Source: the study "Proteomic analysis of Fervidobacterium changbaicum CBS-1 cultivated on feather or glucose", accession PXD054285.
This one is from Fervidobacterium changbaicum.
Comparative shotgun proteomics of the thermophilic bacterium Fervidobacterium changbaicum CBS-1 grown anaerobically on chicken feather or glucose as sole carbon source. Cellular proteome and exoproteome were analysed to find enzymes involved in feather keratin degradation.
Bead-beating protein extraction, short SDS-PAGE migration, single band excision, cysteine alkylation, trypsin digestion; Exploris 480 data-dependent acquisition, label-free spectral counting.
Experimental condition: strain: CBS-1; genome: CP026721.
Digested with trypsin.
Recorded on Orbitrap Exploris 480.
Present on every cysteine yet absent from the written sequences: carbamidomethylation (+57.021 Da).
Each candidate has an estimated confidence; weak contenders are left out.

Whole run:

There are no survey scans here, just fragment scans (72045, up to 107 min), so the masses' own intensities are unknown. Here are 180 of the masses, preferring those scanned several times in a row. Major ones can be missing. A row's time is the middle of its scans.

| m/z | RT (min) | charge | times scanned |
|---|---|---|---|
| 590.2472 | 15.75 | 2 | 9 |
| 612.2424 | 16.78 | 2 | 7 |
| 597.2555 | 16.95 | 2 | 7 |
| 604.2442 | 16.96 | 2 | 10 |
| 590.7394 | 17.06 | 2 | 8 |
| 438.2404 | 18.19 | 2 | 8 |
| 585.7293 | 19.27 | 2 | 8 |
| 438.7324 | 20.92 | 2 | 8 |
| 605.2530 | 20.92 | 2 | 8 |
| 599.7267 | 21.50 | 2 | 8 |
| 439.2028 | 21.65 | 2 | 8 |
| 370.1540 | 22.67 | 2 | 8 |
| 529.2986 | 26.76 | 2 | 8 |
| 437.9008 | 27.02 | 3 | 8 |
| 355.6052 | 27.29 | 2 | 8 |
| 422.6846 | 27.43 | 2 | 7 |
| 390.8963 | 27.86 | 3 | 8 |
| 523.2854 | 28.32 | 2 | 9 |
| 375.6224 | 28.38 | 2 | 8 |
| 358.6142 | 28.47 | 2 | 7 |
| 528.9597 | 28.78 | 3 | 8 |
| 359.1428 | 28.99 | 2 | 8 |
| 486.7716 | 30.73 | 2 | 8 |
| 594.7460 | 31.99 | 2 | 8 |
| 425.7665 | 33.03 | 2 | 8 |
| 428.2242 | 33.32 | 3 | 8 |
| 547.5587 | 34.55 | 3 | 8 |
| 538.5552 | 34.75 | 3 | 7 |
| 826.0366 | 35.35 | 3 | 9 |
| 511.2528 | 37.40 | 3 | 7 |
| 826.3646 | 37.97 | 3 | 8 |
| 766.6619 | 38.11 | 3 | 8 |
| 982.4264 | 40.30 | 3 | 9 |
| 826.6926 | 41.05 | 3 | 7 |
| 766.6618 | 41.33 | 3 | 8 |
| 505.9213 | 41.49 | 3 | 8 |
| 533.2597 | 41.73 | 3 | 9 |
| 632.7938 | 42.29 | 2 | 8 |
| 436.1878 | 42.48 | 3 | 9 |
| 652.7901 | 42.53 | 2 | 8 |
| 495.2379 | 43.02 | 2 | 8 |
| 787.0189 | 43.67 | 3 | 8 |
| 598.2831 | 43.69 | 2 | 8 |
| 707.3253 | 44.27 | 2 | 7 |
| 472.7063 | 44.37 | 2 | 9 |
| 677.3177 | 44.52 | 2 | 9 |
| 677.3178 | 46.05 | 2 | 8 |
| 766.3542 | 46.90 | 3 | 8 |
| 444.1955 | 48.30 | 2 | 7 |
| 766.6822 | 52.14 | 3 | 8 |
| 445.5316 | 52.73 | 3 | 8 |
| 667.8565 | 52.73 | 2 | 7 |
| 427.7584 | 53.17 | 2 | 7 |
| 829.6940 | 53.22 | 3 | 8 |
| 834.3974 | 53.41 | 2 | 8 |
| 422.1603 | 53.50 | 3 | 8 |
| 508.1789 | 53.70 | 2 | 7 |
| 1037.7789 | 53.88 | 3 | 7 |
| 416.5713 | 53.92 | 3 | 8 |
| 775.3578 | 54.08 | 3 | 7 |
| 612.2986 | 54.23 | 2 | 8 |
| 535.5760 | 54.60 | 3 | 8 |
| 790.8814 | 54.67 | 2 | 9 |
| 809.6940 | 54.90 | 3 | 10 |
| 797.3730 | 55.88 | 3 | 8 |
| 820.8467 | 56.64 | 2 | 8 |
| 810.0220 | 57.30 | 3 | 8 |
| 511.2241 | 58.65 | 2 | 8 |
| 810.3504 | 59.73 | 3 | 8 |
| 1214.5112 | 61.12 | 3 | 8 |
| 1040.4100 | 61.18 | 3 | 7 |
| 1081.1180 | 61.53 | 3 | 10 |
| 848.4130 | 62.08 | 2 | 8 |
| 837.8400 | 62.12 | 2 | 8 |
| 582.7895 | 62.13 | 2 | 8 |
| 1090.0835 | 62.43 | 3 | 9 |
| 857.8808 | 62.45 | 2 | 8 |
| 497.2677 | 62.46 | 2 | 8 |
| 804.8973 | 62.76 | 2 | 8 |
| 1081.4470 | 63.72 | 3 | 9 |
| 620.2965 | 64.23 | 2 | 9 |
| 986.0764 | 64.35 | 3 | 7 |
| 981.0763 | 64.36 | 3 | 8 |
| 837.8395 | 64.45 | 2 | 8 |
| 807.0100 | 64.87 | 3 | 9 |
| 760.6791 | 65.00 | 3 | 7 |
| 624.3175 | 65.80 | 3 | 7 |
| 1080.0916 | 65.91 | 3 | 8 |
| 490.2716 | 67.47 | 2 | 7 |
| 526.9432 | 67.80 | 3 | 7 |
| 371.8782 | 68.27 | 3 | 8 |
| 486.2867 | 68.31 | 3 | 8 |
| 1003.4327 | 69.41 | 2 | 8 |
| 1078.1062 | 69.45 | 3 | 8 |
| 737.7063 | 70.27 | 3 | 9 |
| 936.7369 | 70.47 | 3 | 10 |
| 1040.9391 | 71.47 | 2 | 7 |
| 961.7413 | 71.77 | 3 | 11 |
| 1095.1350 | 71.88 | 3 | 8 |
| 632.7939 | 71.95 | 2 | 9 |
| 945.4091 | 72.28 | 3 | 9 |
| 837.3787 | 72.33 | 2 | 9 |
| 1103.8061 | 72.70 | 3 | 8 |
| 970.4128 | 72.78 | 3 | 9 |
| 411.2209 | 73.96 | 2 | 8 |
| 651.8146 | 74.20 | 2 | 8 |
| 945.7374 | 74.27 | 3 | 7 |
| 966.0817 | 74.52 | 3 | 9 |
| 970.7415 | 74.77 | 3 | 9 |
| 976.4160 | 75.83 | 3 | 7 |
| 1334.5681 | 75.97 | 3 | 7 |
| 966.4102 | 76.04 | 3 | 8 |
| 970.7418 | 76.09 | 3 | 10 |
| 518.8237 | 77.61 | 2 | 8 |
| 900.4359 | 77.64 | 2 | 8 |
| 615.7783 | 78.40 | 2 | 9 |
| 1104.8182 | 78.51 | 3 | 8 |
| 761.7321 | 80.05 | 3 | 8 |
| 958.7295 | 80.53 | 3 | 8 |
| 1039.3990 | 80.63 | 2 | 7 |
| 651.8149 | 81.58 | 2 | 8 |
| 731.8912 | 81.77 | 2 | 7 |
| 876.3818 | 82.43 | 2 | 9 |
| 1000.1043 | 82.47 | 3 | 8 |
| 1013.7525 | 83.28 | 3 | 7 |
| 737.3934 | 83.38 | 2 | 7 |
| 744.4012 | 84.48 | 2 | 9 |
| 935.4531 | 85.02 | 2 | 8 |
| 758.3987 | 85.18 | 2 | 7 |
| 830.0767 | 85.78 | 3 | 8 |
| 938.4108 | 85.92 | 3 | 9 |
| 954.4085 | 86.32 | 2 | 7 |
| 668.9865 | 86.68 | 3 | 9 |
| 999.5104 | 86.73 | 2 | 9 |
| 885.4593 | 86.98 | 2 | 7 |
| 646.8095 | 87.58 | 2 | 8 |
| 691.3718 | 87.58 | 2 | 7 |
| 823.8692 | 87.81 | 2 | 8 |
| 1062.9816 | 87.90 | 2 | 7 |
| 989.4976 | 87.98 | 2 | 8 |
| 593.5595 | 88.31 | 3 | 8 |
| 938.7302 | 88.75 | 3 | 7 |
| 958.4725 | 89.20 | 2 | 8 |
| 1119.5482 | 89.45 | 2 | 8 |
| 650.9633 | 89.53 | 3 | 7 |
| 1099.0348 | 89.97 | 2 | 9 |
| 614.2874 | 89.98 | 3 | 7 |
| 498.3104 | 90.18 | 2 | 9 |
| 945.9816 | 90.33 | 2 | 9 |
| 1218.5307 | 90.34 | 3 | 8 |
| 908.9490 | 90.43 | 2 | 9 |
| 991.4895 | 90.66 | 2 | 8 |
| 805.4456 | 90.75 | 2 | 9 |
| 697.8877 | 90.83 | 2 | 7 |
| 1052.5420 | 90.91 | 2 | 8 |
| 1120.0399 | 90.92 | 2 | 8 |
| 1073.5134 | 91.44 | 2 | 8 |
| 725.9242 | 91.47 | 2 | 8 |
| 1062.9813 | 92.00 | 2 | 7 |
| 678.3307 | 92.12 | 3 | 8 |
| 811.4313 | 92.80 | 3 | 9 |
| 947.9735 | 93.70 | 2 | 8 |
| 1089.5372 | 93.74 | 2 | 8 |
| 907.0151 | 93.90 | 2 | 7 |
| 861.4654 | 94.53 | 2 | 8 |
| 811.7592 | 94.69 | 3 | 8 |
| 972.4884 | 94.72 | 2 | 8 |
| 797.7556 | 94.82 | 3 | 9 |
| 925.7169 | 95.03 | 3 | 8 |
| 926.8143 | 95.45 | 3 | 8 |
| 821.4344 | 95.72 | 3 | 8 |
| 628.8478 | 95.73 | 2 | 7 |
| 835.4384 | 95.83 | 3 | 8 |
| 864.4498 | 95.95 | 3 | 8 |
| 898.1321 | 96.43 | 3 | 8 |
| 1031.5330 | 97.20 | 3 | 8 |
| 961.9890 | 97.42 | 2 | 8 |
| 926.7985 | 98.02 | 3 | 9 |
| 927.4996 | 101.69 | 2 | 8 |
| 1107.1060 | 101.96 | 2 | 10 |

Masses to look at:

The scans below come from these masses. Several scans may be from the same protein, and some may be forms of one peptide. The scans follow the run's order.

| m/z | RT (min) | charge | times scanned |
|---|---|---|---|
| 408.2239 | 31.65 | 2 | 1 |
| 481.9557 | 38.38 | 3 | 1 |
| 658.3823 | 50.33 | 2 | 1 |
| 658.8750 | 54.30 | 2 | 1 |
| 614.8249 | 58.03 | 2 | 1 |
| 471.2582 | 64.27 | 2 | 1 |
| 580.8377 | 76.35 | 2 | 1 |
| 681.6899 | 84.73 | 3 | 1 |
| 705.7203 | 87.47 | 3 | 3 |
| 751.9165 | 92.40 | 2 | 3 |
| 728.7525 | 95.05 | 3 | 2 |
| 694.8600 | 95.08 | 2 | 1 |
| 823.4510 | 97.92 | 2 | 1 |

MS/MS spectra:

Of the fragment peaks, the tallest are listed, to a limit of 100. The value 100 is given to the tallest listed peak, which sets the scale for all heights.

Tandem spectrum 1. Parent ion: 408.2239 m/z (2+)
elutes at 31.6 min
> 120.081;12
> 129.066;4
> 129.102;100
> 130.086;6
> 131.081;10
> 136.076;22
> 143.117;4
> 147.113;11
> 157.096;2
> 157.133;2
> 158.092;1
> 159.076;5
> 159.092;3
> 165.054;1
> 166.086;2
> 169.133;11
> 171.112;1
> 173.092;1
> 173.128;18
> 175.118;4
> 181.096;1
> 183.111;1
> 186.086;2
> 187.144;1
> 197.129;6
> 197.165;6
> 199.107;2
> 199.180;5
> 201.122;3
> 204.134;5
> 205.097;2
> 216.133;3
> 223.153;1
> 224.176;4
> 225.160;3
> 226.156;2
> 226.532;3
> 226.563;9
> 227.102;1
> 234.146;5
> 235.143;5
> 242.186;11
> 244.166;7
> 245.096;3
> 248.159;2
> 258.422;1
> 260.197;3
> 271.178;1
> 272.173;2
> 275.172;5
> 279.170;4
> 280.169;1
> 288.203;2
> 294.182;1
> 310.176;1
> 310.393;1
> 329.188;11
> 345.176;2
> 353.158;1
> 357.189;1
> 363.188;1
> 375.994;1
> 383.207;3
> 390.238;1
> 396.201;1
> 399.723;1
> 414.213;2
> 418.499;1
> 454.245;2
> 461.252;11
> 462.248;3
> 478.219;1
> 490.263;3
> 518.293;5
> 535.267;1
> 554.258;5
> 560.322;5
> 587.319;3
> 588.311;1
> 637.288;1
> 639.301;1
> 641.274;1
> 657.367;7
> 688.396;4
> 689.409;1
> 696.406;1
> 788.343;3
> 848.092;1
Peak annotations: y1-H2O = 129.102, y1-NH3 = 130.086, a2 = 131.081, y1 = 147.113, b2 = 159.076, imm. W = 159.092, y2 = 204.134, y3 = 275.172, y6++ = 329.188, y4 = 461.252, y5 = 560.322, y6 = 657.367
Best match: GTPVWAGK
Estimated confidence: confident
Source protein: Flavodoxin (CBS1_09955, A0AAE5XCB7)

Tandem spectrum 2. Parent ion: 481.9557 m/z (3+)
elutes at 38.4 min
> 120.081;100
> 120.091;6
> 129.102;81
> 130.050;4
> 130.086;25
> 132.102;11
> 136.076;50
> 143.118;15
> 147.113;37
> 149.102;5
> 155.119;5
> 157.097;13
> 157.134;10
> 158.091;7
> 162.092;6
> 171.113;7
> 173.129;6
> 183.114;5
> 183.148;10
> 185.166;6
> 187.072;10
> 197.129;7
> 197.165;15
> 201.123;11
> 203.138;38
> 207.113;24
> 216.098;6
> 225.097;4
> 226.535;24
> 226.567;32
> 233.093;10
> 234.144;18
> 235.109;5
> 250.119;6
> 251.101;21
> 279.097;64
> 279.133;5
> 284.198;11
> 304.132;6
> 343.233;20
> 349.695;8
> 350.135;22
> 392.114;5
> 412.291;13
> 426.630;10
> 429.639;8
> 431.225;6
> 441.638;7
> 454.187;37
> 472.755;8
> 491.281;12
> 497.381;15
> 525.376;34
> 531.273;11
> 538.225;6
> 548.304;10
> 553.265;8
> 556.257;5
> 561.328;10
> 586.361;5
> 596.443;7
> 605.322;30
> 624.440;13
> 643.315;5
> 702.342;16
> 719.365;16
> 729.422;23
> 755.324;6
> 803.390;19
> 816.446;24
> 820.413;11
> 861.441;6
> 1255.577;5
Peak annotations: y1-H2O = 129.102, y1-NH3 = 130.086, y1 = 147.113, y2 = 234.144, int. IAV = 284.198, b4 = 412.291, y5 = 491.281, a5 = 497.381, b5 = 525.376, y6-NH3 = 531.273, y6 = 548.304, y7 = 605.322, b6 = 624.440, y8-NH3 = 702.342, y8 = 719.365, y9-NH3 = 803.390, y9 = 820.413
Best match: KIAVLVTNGGGSISK
Estimated confidence: confident
Source protein: Flavodoxin (CBS1_09955, A0AAE5XCB7)

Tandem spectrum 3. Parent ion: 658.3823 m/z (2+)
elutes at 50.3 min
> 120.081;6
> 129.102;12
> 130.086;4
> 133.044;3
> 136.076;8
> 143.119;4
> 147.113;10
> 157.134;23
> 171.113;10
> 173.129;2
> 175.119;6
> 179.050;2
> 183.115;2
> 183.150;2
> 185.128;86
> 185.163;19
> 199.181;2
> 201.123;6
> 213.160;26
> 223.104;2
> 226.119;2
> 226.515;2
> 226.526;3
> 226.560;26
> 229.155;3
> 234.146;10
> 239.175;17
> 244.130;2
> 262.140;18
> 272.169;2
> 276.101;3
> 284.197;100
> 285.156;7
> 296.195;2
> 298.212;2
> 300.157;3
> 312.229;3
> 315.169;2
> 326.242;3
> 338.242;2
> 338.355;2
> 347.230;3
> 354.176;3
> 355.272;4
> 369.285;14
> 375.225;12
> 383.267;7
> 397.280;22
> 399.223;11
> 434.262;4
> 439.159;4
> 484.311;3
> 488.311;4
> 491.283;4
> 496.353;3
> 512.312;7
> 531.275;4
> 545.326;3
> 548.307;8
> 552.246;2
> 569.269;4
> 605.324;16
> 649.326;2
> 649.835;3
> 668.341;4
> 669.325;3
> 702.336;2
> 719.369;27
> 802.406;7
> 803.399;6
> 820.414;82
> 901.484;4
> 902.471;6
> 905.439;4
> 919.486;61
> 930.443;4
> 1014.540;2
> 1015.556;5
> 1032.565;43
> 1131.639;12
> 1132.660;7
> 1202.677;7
Relative to scan 2, the neutral mass is about 128.10 Da lighter. The peaks in common include that scan's y1, y2, y5, y6, y7, y8 and y9. Moved by the same mass: that scan's b4 to 284.197 (b3 here), b5 to 397.280 (b4 here), b6 to 496.353 (b5 here).
Peak annotations: y1-H2O = 129.102, y1-NH3 = 130.086, int. AV-CO = 143.119, y1 = 147.113, a2 = 157.134, int. AV = 171.113, int. VT-CO = 173.129, int. VT-H2O = 183.115, b2 = 185.128, int. VL-CO = 185.163, int. VT = 201.123, int. VL = 213.160, y2 = 234.146, b3 = 284.197, int. VLV = 312.229, int. VTN = 315.169, y3 = 347.230, a4 = 369.285, int. AVLV = 383.267, b4 = 397.280, y4 = 434.262, y5 = 491.283, b5 = 496.353, y6-NH3 = 531.275, y6 = 548.307, y7 = 605.324, y8-NH3 = 702.336, y8 = 719.369, y9-H2O = 802.406, y9-NH3 = 803.399, y9 = 820.414, y10-H2O = 901.484, y10 = 919.486, y11-NH3 = 1015.556, y11 = 1032.565, y12 = 1131.639, y13 = 1202.677
Best match: IAVLVTNGGGSISK
Estimated confidence: confident
Source protein: Flavodoxin (CBS1_09955, A0AAE5XCB7)

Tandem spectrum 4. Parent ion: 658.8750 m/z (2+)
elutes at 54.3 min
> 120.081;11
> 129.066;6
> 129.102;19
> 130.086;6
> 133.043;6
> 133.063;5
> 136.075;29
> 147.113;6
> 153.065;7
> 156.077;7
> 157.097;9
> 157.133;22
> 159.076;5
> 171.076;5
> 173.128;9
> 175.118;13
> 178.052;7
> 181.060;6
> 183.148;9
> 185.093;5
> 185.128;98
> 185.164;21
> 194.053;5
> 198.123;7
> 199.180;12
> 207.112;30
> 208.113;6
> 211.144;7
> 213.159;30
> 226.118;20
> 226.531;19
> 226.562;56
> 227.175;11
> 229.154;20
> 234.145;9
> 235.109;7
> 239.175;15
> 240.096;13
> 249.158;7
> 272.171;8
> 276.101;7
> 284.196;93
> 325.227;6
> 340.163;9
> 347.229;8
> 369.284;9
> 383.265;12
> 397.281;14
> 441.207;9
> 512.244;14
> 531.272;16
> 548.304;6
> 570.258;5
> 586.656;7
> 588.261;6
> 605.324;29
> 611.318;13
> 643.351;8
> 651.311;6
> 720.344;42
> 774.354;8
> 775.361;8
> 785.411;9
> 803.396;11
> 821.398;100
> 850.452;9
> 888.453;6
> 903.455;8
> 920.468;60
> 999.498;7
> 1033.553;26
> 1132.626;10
Relative to scan 3, this peptide measures about 0.99 Da heavier. Recurring here: that scan's b2, b3, b4, y1, y2, y3, y6 and y7. Moved by the same mass: that scan's y9 to 821.398, y10 to 920.468, y11 to 1033.553, y12 to 1132.626.
Peak annotations: y1-H2O = 129.102, y1-NH3 = 130.086, y1 = 147.113, a2 = 157.133, b2 = 185.128, int. VL-CO = 185.164, int. VL = 213.159, y2 = 234.145, b3 = 284.196, y3 = 347.229, a4 = 369.284, int. AVLV = 383.265, b4 = 397.281, y6-NH3 = 531.272, y6 = 548.304, y7 = 605.324, y9-H2O = 803.396, y9 = 821.398, y10 = 920.468, y11 = 1033.553, y12 = 1132.626
Best match: IAVLVTN(+0.98)GGGSISK
Estimated confidence: confident
Source protein: Flavodoxin (CBS1_09955, A0AAE5XCB7)

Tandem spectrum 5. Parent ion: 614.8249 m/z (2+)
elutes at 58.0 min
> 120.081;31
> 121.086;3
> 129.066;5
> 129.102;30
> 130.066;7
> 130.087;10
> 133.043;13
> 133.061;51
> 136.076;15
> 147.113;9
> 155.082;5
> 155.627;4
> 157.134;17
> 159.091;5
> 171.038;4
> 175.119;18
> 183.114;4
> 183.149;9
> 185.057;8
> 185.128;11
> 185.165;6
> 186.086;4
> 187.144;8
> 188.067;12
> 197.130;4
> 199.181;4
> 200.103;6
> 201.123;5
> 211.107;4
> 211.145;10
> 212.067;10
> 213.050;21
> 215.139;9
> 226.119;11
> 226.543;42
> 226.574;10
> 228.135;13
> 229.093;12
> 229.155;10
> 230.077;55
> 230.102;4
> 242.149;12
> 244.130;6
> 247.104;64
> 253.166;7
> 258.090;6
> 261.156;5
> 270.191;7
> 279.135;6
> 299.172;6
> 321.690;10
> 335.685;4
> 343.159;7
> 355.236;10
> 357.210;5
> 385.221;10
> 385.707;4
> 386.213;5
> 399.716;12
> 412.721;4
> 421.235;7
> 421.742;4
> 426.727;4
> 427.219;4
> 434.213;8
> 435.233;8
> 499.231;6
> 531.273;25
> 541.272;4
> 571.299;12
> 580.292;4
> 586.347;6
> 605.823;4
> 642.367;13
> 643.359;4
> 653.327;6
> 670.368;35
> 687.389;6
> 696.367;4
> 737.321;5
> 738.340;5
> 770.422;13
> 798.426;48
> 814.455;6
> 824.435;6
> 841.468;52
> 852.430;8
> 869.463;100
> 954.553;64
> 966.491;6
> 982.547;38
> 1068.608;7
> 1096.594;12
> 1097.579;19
Peak annotations: y1 = 133.061, imm. W = 159.091, y2-H2O = 229.093, y2-NH3 = 230.077, y2 = 247.104, b2-NH3 = 253.166, b2 = 270.191, int. VQA = 299.172, b5++ = 335.685, y3-NH3 = 343.159, b3 = 385.221, b6++ = 399.716, b7++ = 435.233, b4 = 571.299, parent-H2O++ = 605.823, a5 = 642.367, b5 = 670.368, b6 = 798.426, a7 = 841.468, b7-NH3 = 852.430, b7 = 869.463, a8 = 954.553, b8 = 982.547, b9 = 1096.594
Best match: IRDWVQAINN
Estimated confidence: confident
Source protein: Flavodoxin (CBS1_09955, A0AAE5XCB7)

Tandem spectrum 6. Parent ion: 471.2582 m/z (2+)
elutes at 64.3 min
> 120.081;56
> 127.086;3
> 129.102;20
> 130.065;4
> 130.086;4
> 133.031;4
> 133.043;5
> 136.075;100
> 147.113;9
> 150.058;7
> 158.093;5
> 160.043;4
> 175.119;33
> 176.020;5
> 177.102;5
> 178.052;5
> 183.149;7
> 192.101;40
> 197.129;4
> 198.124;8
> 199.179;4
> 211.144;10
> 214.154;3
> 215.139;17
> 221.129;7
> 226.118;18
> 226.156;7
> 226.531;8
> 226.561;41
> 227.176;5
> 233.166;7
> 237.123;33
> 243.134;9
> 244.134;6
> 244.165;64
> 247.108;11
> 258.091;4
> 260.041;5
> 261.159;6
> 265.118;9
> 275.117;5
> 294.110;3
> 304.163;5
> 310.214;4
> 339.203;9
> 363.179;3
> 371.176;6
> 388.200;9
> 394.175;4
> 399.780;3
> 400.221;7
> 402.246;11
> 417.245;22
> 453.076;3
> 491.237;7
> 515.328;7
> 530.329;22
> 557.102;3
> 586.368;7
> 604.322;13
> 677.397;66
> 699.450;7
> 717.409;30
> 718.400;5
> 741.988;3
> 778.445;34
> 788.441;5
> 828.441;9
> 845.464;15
Peak annotations: imm. F = 120.081, imm. Y = 136.075, y1-NH3 = 158.093, y1 = 175.119, int. IL-CO = 199.179, int. LE-CO = 215.139, int. IL = 227.176, int. FI-CO = 233.166, a2 = 237.123, int. LE = 243.134, b2-H2O = 247.108, int. FI = 261.159, b2 = 265.118, y2 = 304.163, y5++ = 339.203, b3-H2O = 394.175, y3-NH3 = 400.221, y3 = 417.245, y4 = 530.329, y5 = 677.397, y6 = 778.445
Best match: YTFILER
Estimated confidence: confident
Source protein: LPP20 lipoprotein (CBS1_01355, A0ABX5QPY9)

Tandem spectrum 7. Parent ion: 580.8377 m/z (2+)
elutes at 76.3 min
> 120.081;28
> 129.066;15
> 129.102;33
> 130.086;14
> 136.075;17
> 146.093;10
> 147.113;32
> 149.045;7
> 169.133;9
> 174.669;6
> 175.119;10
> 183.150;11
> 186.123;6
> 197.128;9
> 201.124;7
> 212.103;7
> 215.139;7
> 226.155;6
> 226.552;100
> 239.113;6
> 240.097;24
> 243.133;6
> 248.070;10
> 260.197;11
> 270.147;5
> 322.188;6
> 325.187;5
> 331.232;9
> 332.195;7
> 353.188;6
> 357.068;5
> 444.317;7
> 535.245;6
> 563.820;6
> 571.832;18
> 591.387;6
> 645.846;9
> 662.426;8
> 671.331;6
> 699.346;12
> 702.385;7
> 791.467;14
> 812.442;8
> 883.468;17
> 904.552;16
Peak annotations: imm. F = 120.081, y1-H2O = 129.102, y1-NH3 = 130.086, y1 = 147.113, int. LE-CO = 215.139, b2-H2O = 239.113, b2-NH3 = 240.097, int. LE = 243.133, y2 = 260.197, y3 = 331.232, int. AFL = 332.195, y4 = 444.317, parent-H2O++ = 571.832, y5 = 591.387, y6 = 662.426, b6-H2O = 699.346, y7 = 791.467, b8-H2O = 883.468, y8 = 904.552
Best match: QQLEAFLAIK
Estimated confidence: confident
Source protein: LPP20 lipoprotein (CBS1_01355, A0ABX5QPY9)

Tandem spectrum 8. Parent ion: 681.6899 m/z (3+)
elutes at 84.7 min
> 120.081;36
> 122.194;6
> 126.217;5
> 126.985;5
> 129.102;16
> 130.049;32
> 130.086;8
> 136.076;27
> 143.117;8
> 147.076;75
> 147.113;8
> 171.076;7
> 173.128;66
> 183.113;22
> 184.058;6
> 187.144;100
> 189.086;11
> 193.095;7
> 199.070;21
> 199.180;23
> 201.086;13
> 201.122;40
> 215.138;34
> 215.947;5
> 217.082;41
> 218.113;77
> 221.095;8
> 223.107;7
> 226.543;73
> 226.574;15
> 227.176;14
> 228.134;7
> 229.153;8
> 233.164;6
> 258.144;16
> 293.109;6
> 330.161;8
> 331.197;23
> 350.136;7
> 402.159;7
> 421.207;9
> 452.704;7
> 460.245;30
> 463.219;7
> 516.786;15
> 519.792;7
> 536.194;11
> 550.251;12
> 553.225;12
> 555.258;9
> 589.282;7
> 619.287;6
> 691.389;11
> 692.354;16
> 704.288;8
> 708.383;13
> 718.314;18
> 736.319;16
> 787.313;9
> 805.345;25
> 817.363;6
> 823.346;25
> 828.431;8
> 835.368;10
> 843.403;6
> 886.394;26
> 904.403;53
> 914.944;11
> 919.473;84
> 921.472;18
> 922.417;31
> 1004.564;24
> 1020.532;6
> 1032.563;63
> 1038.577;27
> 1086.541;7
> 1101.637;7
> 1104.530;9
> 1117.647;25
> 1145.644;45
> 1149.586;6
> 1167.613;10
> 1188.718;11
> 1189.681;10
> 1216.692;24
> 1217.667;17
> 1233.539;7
Peak annotations: imm. F = 120.081, y1-H2O = 129.102, y1-NH3 = 130.086, y1 = 147.113, a2 = 187.144, b2 = 215.138, y3 = 331.197, y9++ = 519.792, y6 = 691.389, y7 = 828.431, y9 = 1038.577, y10-H2O = 1149.586, y10 = 1167.613
Best match: TLTGNEFLEPLHFVNPSK
Estimated confidence: leaning
Source protein: Flavodoxin (CBS1_09955, A0AAE5XCB7), if the peptide is right

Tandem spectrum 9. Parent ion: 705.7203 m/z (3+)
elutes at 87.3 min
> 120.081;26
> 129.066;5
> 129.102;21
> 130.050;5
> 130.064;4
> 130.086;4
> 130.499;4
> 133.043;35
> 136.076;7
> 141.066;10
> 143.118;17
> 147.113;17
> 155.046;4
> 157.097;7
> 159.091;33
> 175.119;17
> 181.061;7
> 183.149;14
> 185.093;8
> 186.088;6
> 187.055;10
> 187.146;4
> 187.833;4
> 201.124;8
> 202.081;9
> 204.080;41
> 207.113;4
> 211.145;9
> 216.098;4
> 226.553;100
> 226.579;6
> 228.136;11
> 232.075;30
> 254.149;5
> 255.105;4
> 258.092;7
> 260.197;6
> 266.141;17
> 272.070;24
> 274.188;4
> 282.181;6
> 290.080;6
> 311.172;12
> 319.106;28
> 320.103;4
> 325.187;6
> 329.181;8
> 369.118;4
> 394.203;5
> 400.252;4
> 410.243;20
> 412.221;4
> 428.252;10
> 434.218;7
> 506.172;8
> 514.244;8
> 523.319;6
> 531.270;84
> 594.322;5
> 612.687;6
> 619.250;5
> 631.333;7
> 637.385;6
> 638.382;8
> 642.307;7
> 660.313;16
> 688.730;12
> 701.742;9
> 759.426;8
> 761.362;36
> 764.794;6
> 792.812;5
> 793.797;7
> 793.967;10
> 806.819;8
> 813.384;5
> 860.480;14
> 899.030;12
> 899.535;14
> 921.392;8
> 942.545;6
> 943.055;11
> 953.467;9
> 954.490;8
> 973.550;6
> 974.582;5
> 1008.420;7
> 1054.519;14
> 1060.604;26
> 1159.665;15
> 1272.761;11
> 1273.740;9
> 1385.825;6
Peak annotations: y1-H2O = 129.102, y1-NH3 = 130.086, a1 = 133.043, y1 = 147.113, a2 = 204.080, b2 = 232.075, y2 = 260.197, b3 = 319.106, int. PIN = 325.187, int. SPIN = 412.221, int. INSL = 428.252, y5 = 631.333, int. PINSLL = 638.382, y6 = 759.426, y14++ = 793.967, y7 = 860.480, y16++ = 899.030, y16++ isotope = 899.535, y17++ = 942.545, y8 = 973.550, y9 = 1060.604, y10 = 1159.665, y11 = 1272.761, y12 = 1385.825
Best match: CASPINSLLVSITKDQQIK
Estimated confidence: confident
Source protein: Flavodoxin (CBS1_09955, A0AAE5XCB7)

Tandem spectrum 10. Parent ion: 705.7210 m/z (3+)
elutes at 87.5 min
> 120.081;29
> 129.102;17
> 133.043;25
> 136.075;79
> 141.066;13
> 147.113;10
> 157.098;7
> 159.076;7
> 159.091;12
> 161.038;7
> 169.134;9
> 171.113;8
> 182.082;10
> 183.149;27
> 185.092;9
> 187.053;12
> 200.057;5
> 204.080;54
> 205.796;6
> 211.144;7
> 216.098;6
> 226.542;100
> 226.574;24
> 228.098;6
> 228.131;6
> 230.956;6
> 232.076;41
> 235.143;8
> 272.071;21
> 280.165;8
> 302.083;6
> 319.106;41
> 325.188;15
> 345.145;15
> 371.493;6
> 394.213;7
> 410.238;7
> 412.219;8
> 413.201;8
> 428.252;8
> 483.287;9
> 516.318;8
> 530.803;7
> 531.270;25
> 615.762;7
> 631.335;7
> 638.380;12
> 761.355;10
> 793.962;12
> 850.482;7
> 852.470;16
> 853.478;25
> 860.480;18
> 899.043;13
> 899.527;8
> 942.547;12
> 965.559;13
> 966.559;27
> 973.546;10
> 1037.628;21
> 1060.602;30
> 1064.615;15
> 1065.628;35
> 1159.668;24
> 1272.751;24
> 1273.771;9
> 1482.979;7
The same precursor as scan 9 and at about the same time. Recurring here: that scan's y5, y7, y9, y10, y11, y14++, y16++ and y17++.
Peak annotations: y1-H2O = 129.102, a1 = 133.043, y1 = 147.113, a2 = 204.080, b2 = 232.076, b3 = 319.106, int. PIN = 325.188, int. SPIN = 412.219, int. INSL = 428.252, y4 = 516.318, y9++ = 530.803, y5 = 631.335, y14++ = 793.962, y7 = 860.480, y16++ = 899.043, y17++ = 942.547, y9 = 1060.602, y10 = 1159.668, y11 = 1272.751
Best match: CASPINSLLVSITKDQQIK
Estimated confidence: confident
Source protein: Flavodoxin (CBS1_09955, A0AAE5XCB7)

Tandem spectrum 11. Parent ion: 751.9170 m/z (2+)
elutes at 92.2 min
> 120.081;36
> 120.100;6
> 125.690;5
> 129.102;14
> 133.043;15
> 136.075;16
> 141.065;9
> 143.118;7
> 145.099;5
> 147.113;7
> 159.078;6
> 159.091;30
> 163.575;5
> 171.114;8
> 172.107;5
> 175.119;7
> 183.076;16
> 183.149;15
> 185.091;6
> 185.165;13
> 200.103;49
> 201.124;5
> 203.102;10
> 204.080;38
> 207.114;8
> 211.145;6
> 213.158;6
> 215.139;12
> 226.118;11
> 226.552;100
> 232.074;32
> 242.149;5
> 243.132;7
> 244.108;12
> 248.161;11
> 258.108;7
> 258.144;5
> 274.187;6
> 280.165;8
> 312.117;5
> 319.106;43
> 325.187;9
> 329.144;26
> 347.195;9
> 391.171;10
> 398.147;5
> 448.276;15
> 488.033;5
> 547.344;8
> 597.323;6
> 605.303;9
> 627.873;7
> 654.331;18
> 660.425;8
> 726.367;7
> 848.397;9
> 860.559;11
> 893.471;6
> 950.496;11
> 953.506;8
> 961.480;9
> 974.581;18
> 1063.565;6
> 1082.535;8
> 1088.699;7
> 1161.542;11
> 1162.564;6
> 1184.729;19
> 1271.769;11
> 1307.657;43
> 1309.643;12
Relative to scan 9, this peptide measures about 612.32 Da lighter. The peaks in common include scan 9's b2, b3 and y1. Shifted by that mass: scan 9's y7 to 248.161 (y2 here), y9 to 448.276 (y4 here), y10 to 547.344 (y5 here).
Peak annotations: y1-H2O = 129.102, a1 = 133.043, y1 = 147.113, a2 = 204.080, b2 = 232.074, y2 = 248.161, b3 = 319.106, int. PIN = 325.187, b4-H2O = 398.147, y4 = 448.276, y5 = 547.344, y12-NH3++ = 627.873, y6 = 660.425, y9 = 974.581, y11 = 1184.729, y12 = 1271.769
Best match: CASPINSLLVSITK
Estimated confidence: confident
Source protein: Flavodoxin (CBS1_09955, A0AAE5XCB7)
Likely co-fragmented peptide: AQELFGWLPQEVQEHIAEK (3+), giving b2 = 200.103, b3 = 329.144, y3 = 347.195, y8 = 953.506, y11 = 1307.657

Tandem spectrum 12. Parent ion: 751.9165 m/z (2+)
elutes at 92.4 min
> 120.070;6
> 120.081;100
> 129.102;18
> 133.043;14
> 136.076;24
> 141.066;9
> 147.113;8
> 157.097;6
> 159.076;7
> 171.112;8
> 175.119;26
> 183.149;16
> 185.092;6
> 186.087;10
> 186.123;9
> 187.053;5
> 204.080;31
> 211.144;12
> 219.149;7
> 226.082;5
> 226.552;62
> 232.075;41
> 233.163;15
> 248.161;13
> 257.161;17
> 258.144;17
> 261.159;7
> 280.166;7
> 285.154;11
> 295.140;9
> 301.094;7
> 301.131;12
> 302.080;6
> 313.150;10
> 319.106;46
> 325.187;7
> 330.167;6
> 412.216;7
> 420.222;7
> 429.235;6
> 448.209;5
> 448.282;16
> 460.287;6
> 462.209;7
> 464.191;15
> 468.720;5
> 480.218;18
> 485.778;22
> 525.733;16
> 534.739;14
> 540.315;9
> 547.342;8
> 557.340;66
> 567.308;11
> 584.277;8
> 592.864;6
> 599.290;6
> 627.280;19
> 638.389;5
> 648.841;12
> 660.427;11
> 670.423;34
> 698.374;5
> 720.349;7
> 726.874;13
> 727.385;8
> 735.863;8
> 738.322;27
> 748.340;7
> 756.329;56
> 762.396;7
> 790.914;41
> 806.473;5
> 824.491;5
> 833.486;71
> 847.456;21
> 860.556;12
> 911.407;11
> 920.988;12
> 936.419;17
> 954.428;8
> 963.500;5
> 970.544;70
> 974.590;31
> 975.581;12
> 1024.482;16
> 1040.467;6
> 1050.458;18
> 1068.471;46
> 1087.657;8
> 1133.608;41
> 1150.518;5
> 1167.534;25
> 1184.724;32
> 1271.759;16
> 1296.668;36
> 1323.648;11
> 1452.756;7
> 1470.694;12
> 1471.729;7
The same precursor as scan 11 and at about the same time. Shared peaks include scan 11's y1, y2, y4, y5, y6, y9, y11 and y12.
Peak annotations: y1-H2O = 129.102, a1 = 133.043, y1 = 147.113, a2 = 204.080, b2 = 232.075, y2 = 248.161, b3-H2O = 301.094, b3 = 319.106, y4 = 448.282, y5 = 547.342, y11++ = 592.864, y6 = 660.427, y8 = 860.556, y9 = 974.590, y10 = 1087.657, y11 = 1184.724, y12 = 1271.759
Best match: CASPINSLLVSITK
Estimated confidence: confident
Source protein: Flavodoxin (CBS1_09955, A0AAE5XCB7)

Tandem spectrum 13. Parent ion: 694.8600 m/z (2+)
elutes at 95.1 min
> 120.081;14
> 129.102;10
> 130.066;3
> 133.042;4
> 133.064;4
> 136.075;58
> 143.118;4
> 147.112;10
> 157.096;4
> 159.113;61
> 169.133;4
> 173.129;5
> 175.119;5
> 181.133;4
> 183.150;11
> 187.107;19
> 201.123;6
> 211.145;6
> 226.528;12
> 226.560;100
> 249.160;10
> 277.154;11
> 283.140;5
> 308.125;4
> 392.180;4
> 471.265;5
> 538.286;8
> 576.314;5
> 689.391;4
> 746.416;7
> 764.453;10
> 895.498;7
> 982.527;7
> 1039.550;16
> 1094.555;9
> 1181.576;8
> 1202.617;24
Peak annotations: y1-H2O = 129.102, imm. Y = 136.075, y1 = 147.112, a2 = 159.113, b2 = 187.107, int. YL-CO = 249.160, int. YL = 277.154, int. YGS = 308.125, int. LDY = 392.180, y4 = 538.286, y6 = 764.453, y7 = 895.498, y8 = 982.527, y9 = 1039.550, y10 = 1202.617
Best match: SVYGSMLLDYLK
Estimated confidence: confident
Source protein: LPP20 lipoprotein (CBS1_01355, A0ABX5QPY9)

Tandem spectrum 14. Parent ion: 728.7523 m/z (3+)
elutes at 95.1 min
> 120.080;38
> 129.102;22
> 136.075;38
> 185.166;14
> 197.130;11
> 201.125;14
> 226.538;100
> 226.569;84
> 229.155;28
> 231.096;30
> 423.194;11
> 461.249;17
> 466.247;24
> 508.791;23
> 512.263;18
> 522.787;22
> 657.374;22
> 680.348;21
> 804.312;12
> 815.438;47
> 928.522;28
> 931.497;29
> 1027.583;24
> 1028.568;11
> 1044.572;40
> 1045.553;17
Peak annotations: y1-H2O = 129.102, imm. Y = 136.075, y4 = 461.249, b8++ = 466.247, b9++ = 522.787, y6 = 657.374, y8 = 815.438, y9 = 928.522, b8 = 931.497, y10 = 1027.583, b9 = 1044.572
Best match: IPSLKDYNIIVIGTPVWAGK
Estimated confidence: fairly confident
Source protein: Flavodoxin (CBS1_09955, A0AAE5XCB7)

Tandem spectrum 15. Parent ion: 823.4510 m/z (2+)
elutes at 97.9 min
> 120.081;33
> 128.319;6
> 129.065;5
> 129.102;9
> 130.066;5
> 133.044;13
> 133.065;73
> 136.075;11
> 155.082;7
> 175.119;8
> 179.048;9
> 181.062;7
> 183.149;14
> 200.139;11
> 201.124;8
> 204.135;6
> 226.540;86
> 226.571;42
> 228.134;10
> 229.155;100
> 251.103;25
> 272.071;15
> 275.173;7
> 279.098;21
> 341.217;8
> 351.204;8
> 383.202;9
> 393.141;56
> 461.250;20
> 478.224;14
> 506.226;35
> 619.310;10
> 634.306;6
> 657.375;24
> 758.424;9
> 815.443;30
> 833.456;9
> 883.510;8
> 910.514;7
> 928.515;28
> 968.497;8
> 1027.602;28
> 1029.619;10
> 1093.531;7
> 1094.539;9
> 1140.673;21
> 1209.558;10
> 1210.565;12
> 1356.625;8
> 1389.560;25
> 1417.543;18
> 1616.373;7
Against scan 14, this peptide measures about 538.35 Da lighter. Recurring here: that scan's y4, y6, y8, y9 and y10. Moved by the same mass: that scan's b8 to 393.141 (b3 here), b9 to 506.226 (b4 here).
Peak annotations: y1-H2O = 129.102, imm. Y = 136.075, y2 = 204.135, a2 = 251.103, y3 = 275.173, b2 = 279.098, int. NII = 341.217, b3 = 393.141, y4 = 461.250, b4 = 506.226, b5 = 619.310, y6 = 657.375, y7 = 758.424, y8 = 815.443, y9-H2O = 910.514, y9 = 928.515, y10 = 1027.602, y11 = 1140.673
Best match: DYNIIVIGTPVWAGK
Estimated confidence: confident
Source protein: Flavodoxin (CBS1_09955, A0AAE5XCB7)

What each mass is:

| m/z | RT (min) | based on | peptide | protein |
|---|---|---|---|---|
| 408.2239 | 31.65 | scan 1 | GTPVWAGK | Flavodoxin (A0AAE5XCB7) |
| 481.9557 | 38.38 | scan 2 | KIAVLVTNGGGSISK | Flavodoxin (A0AAE5XCB7) |
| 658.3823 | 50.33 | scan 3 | IAVLVTNGGGSISK | Flavodoxin (A0AAE5XCB7) |
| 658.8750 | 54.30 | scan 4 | IAVLVTN(+0.98)GGGSISK | Flavodoxin (A0AAE5XCB7) |
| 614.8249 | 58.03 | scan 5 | IRDWVQAINN | Flavodoxin (A0AAE5XCB7) |
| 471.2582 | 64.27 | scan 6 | YTFILER | LPP20 lipoprotein (A0ABX5QPY9) |
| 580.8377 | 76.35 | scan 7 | QQLEAFLAIK | LPP20 lipoprotein (A0ABX5QPY9) |
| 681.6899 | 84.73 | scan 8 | TLTGNEFLEPLHFVNPSK (uncertain) | Flavodoxin (A0AAE5XCB7), if the peptide is right |
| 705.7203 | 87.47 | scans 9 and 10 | CASPINSLLVSITKDQQIK | Flavodoxin (A0AAE5XCB7) |
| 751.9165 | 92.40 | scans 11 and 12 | CASPINSLLVSITK | Flavodoxin (A0AAE5XCB7) |
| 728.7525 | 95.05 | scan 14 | IPSLKDYNIIVIGTPVWAGK | Flavodoxin (A0AAE5XCB7) |
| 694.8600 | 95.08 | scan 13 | SVYGSMLLDYLK | LPP20 lipoprotein (A0ABX5QPY9) |
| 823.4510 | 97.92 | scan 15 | DYNIIVIGTPVWAGK | Flavodoxin (A0AAE5XCB7) |

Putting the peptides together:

- Scans 1, 2, 3, 4, 5, 9, 10, 11, 12, 14 and 15: 8 peptides of Flavodoxin (CBS1_09955, A0AAE5XCB7). These scans cover residues 65-103, 106-120 and 155-164 of its 164 residues. Scan 8 may belong here too.
- Scans 6, 7 and 13: 3 peptides of LPP20 lipoprotein (CBS1_01355, A0ABX5QPY9). These scans cover residues 203-212 and 667-685 of its 737 residues.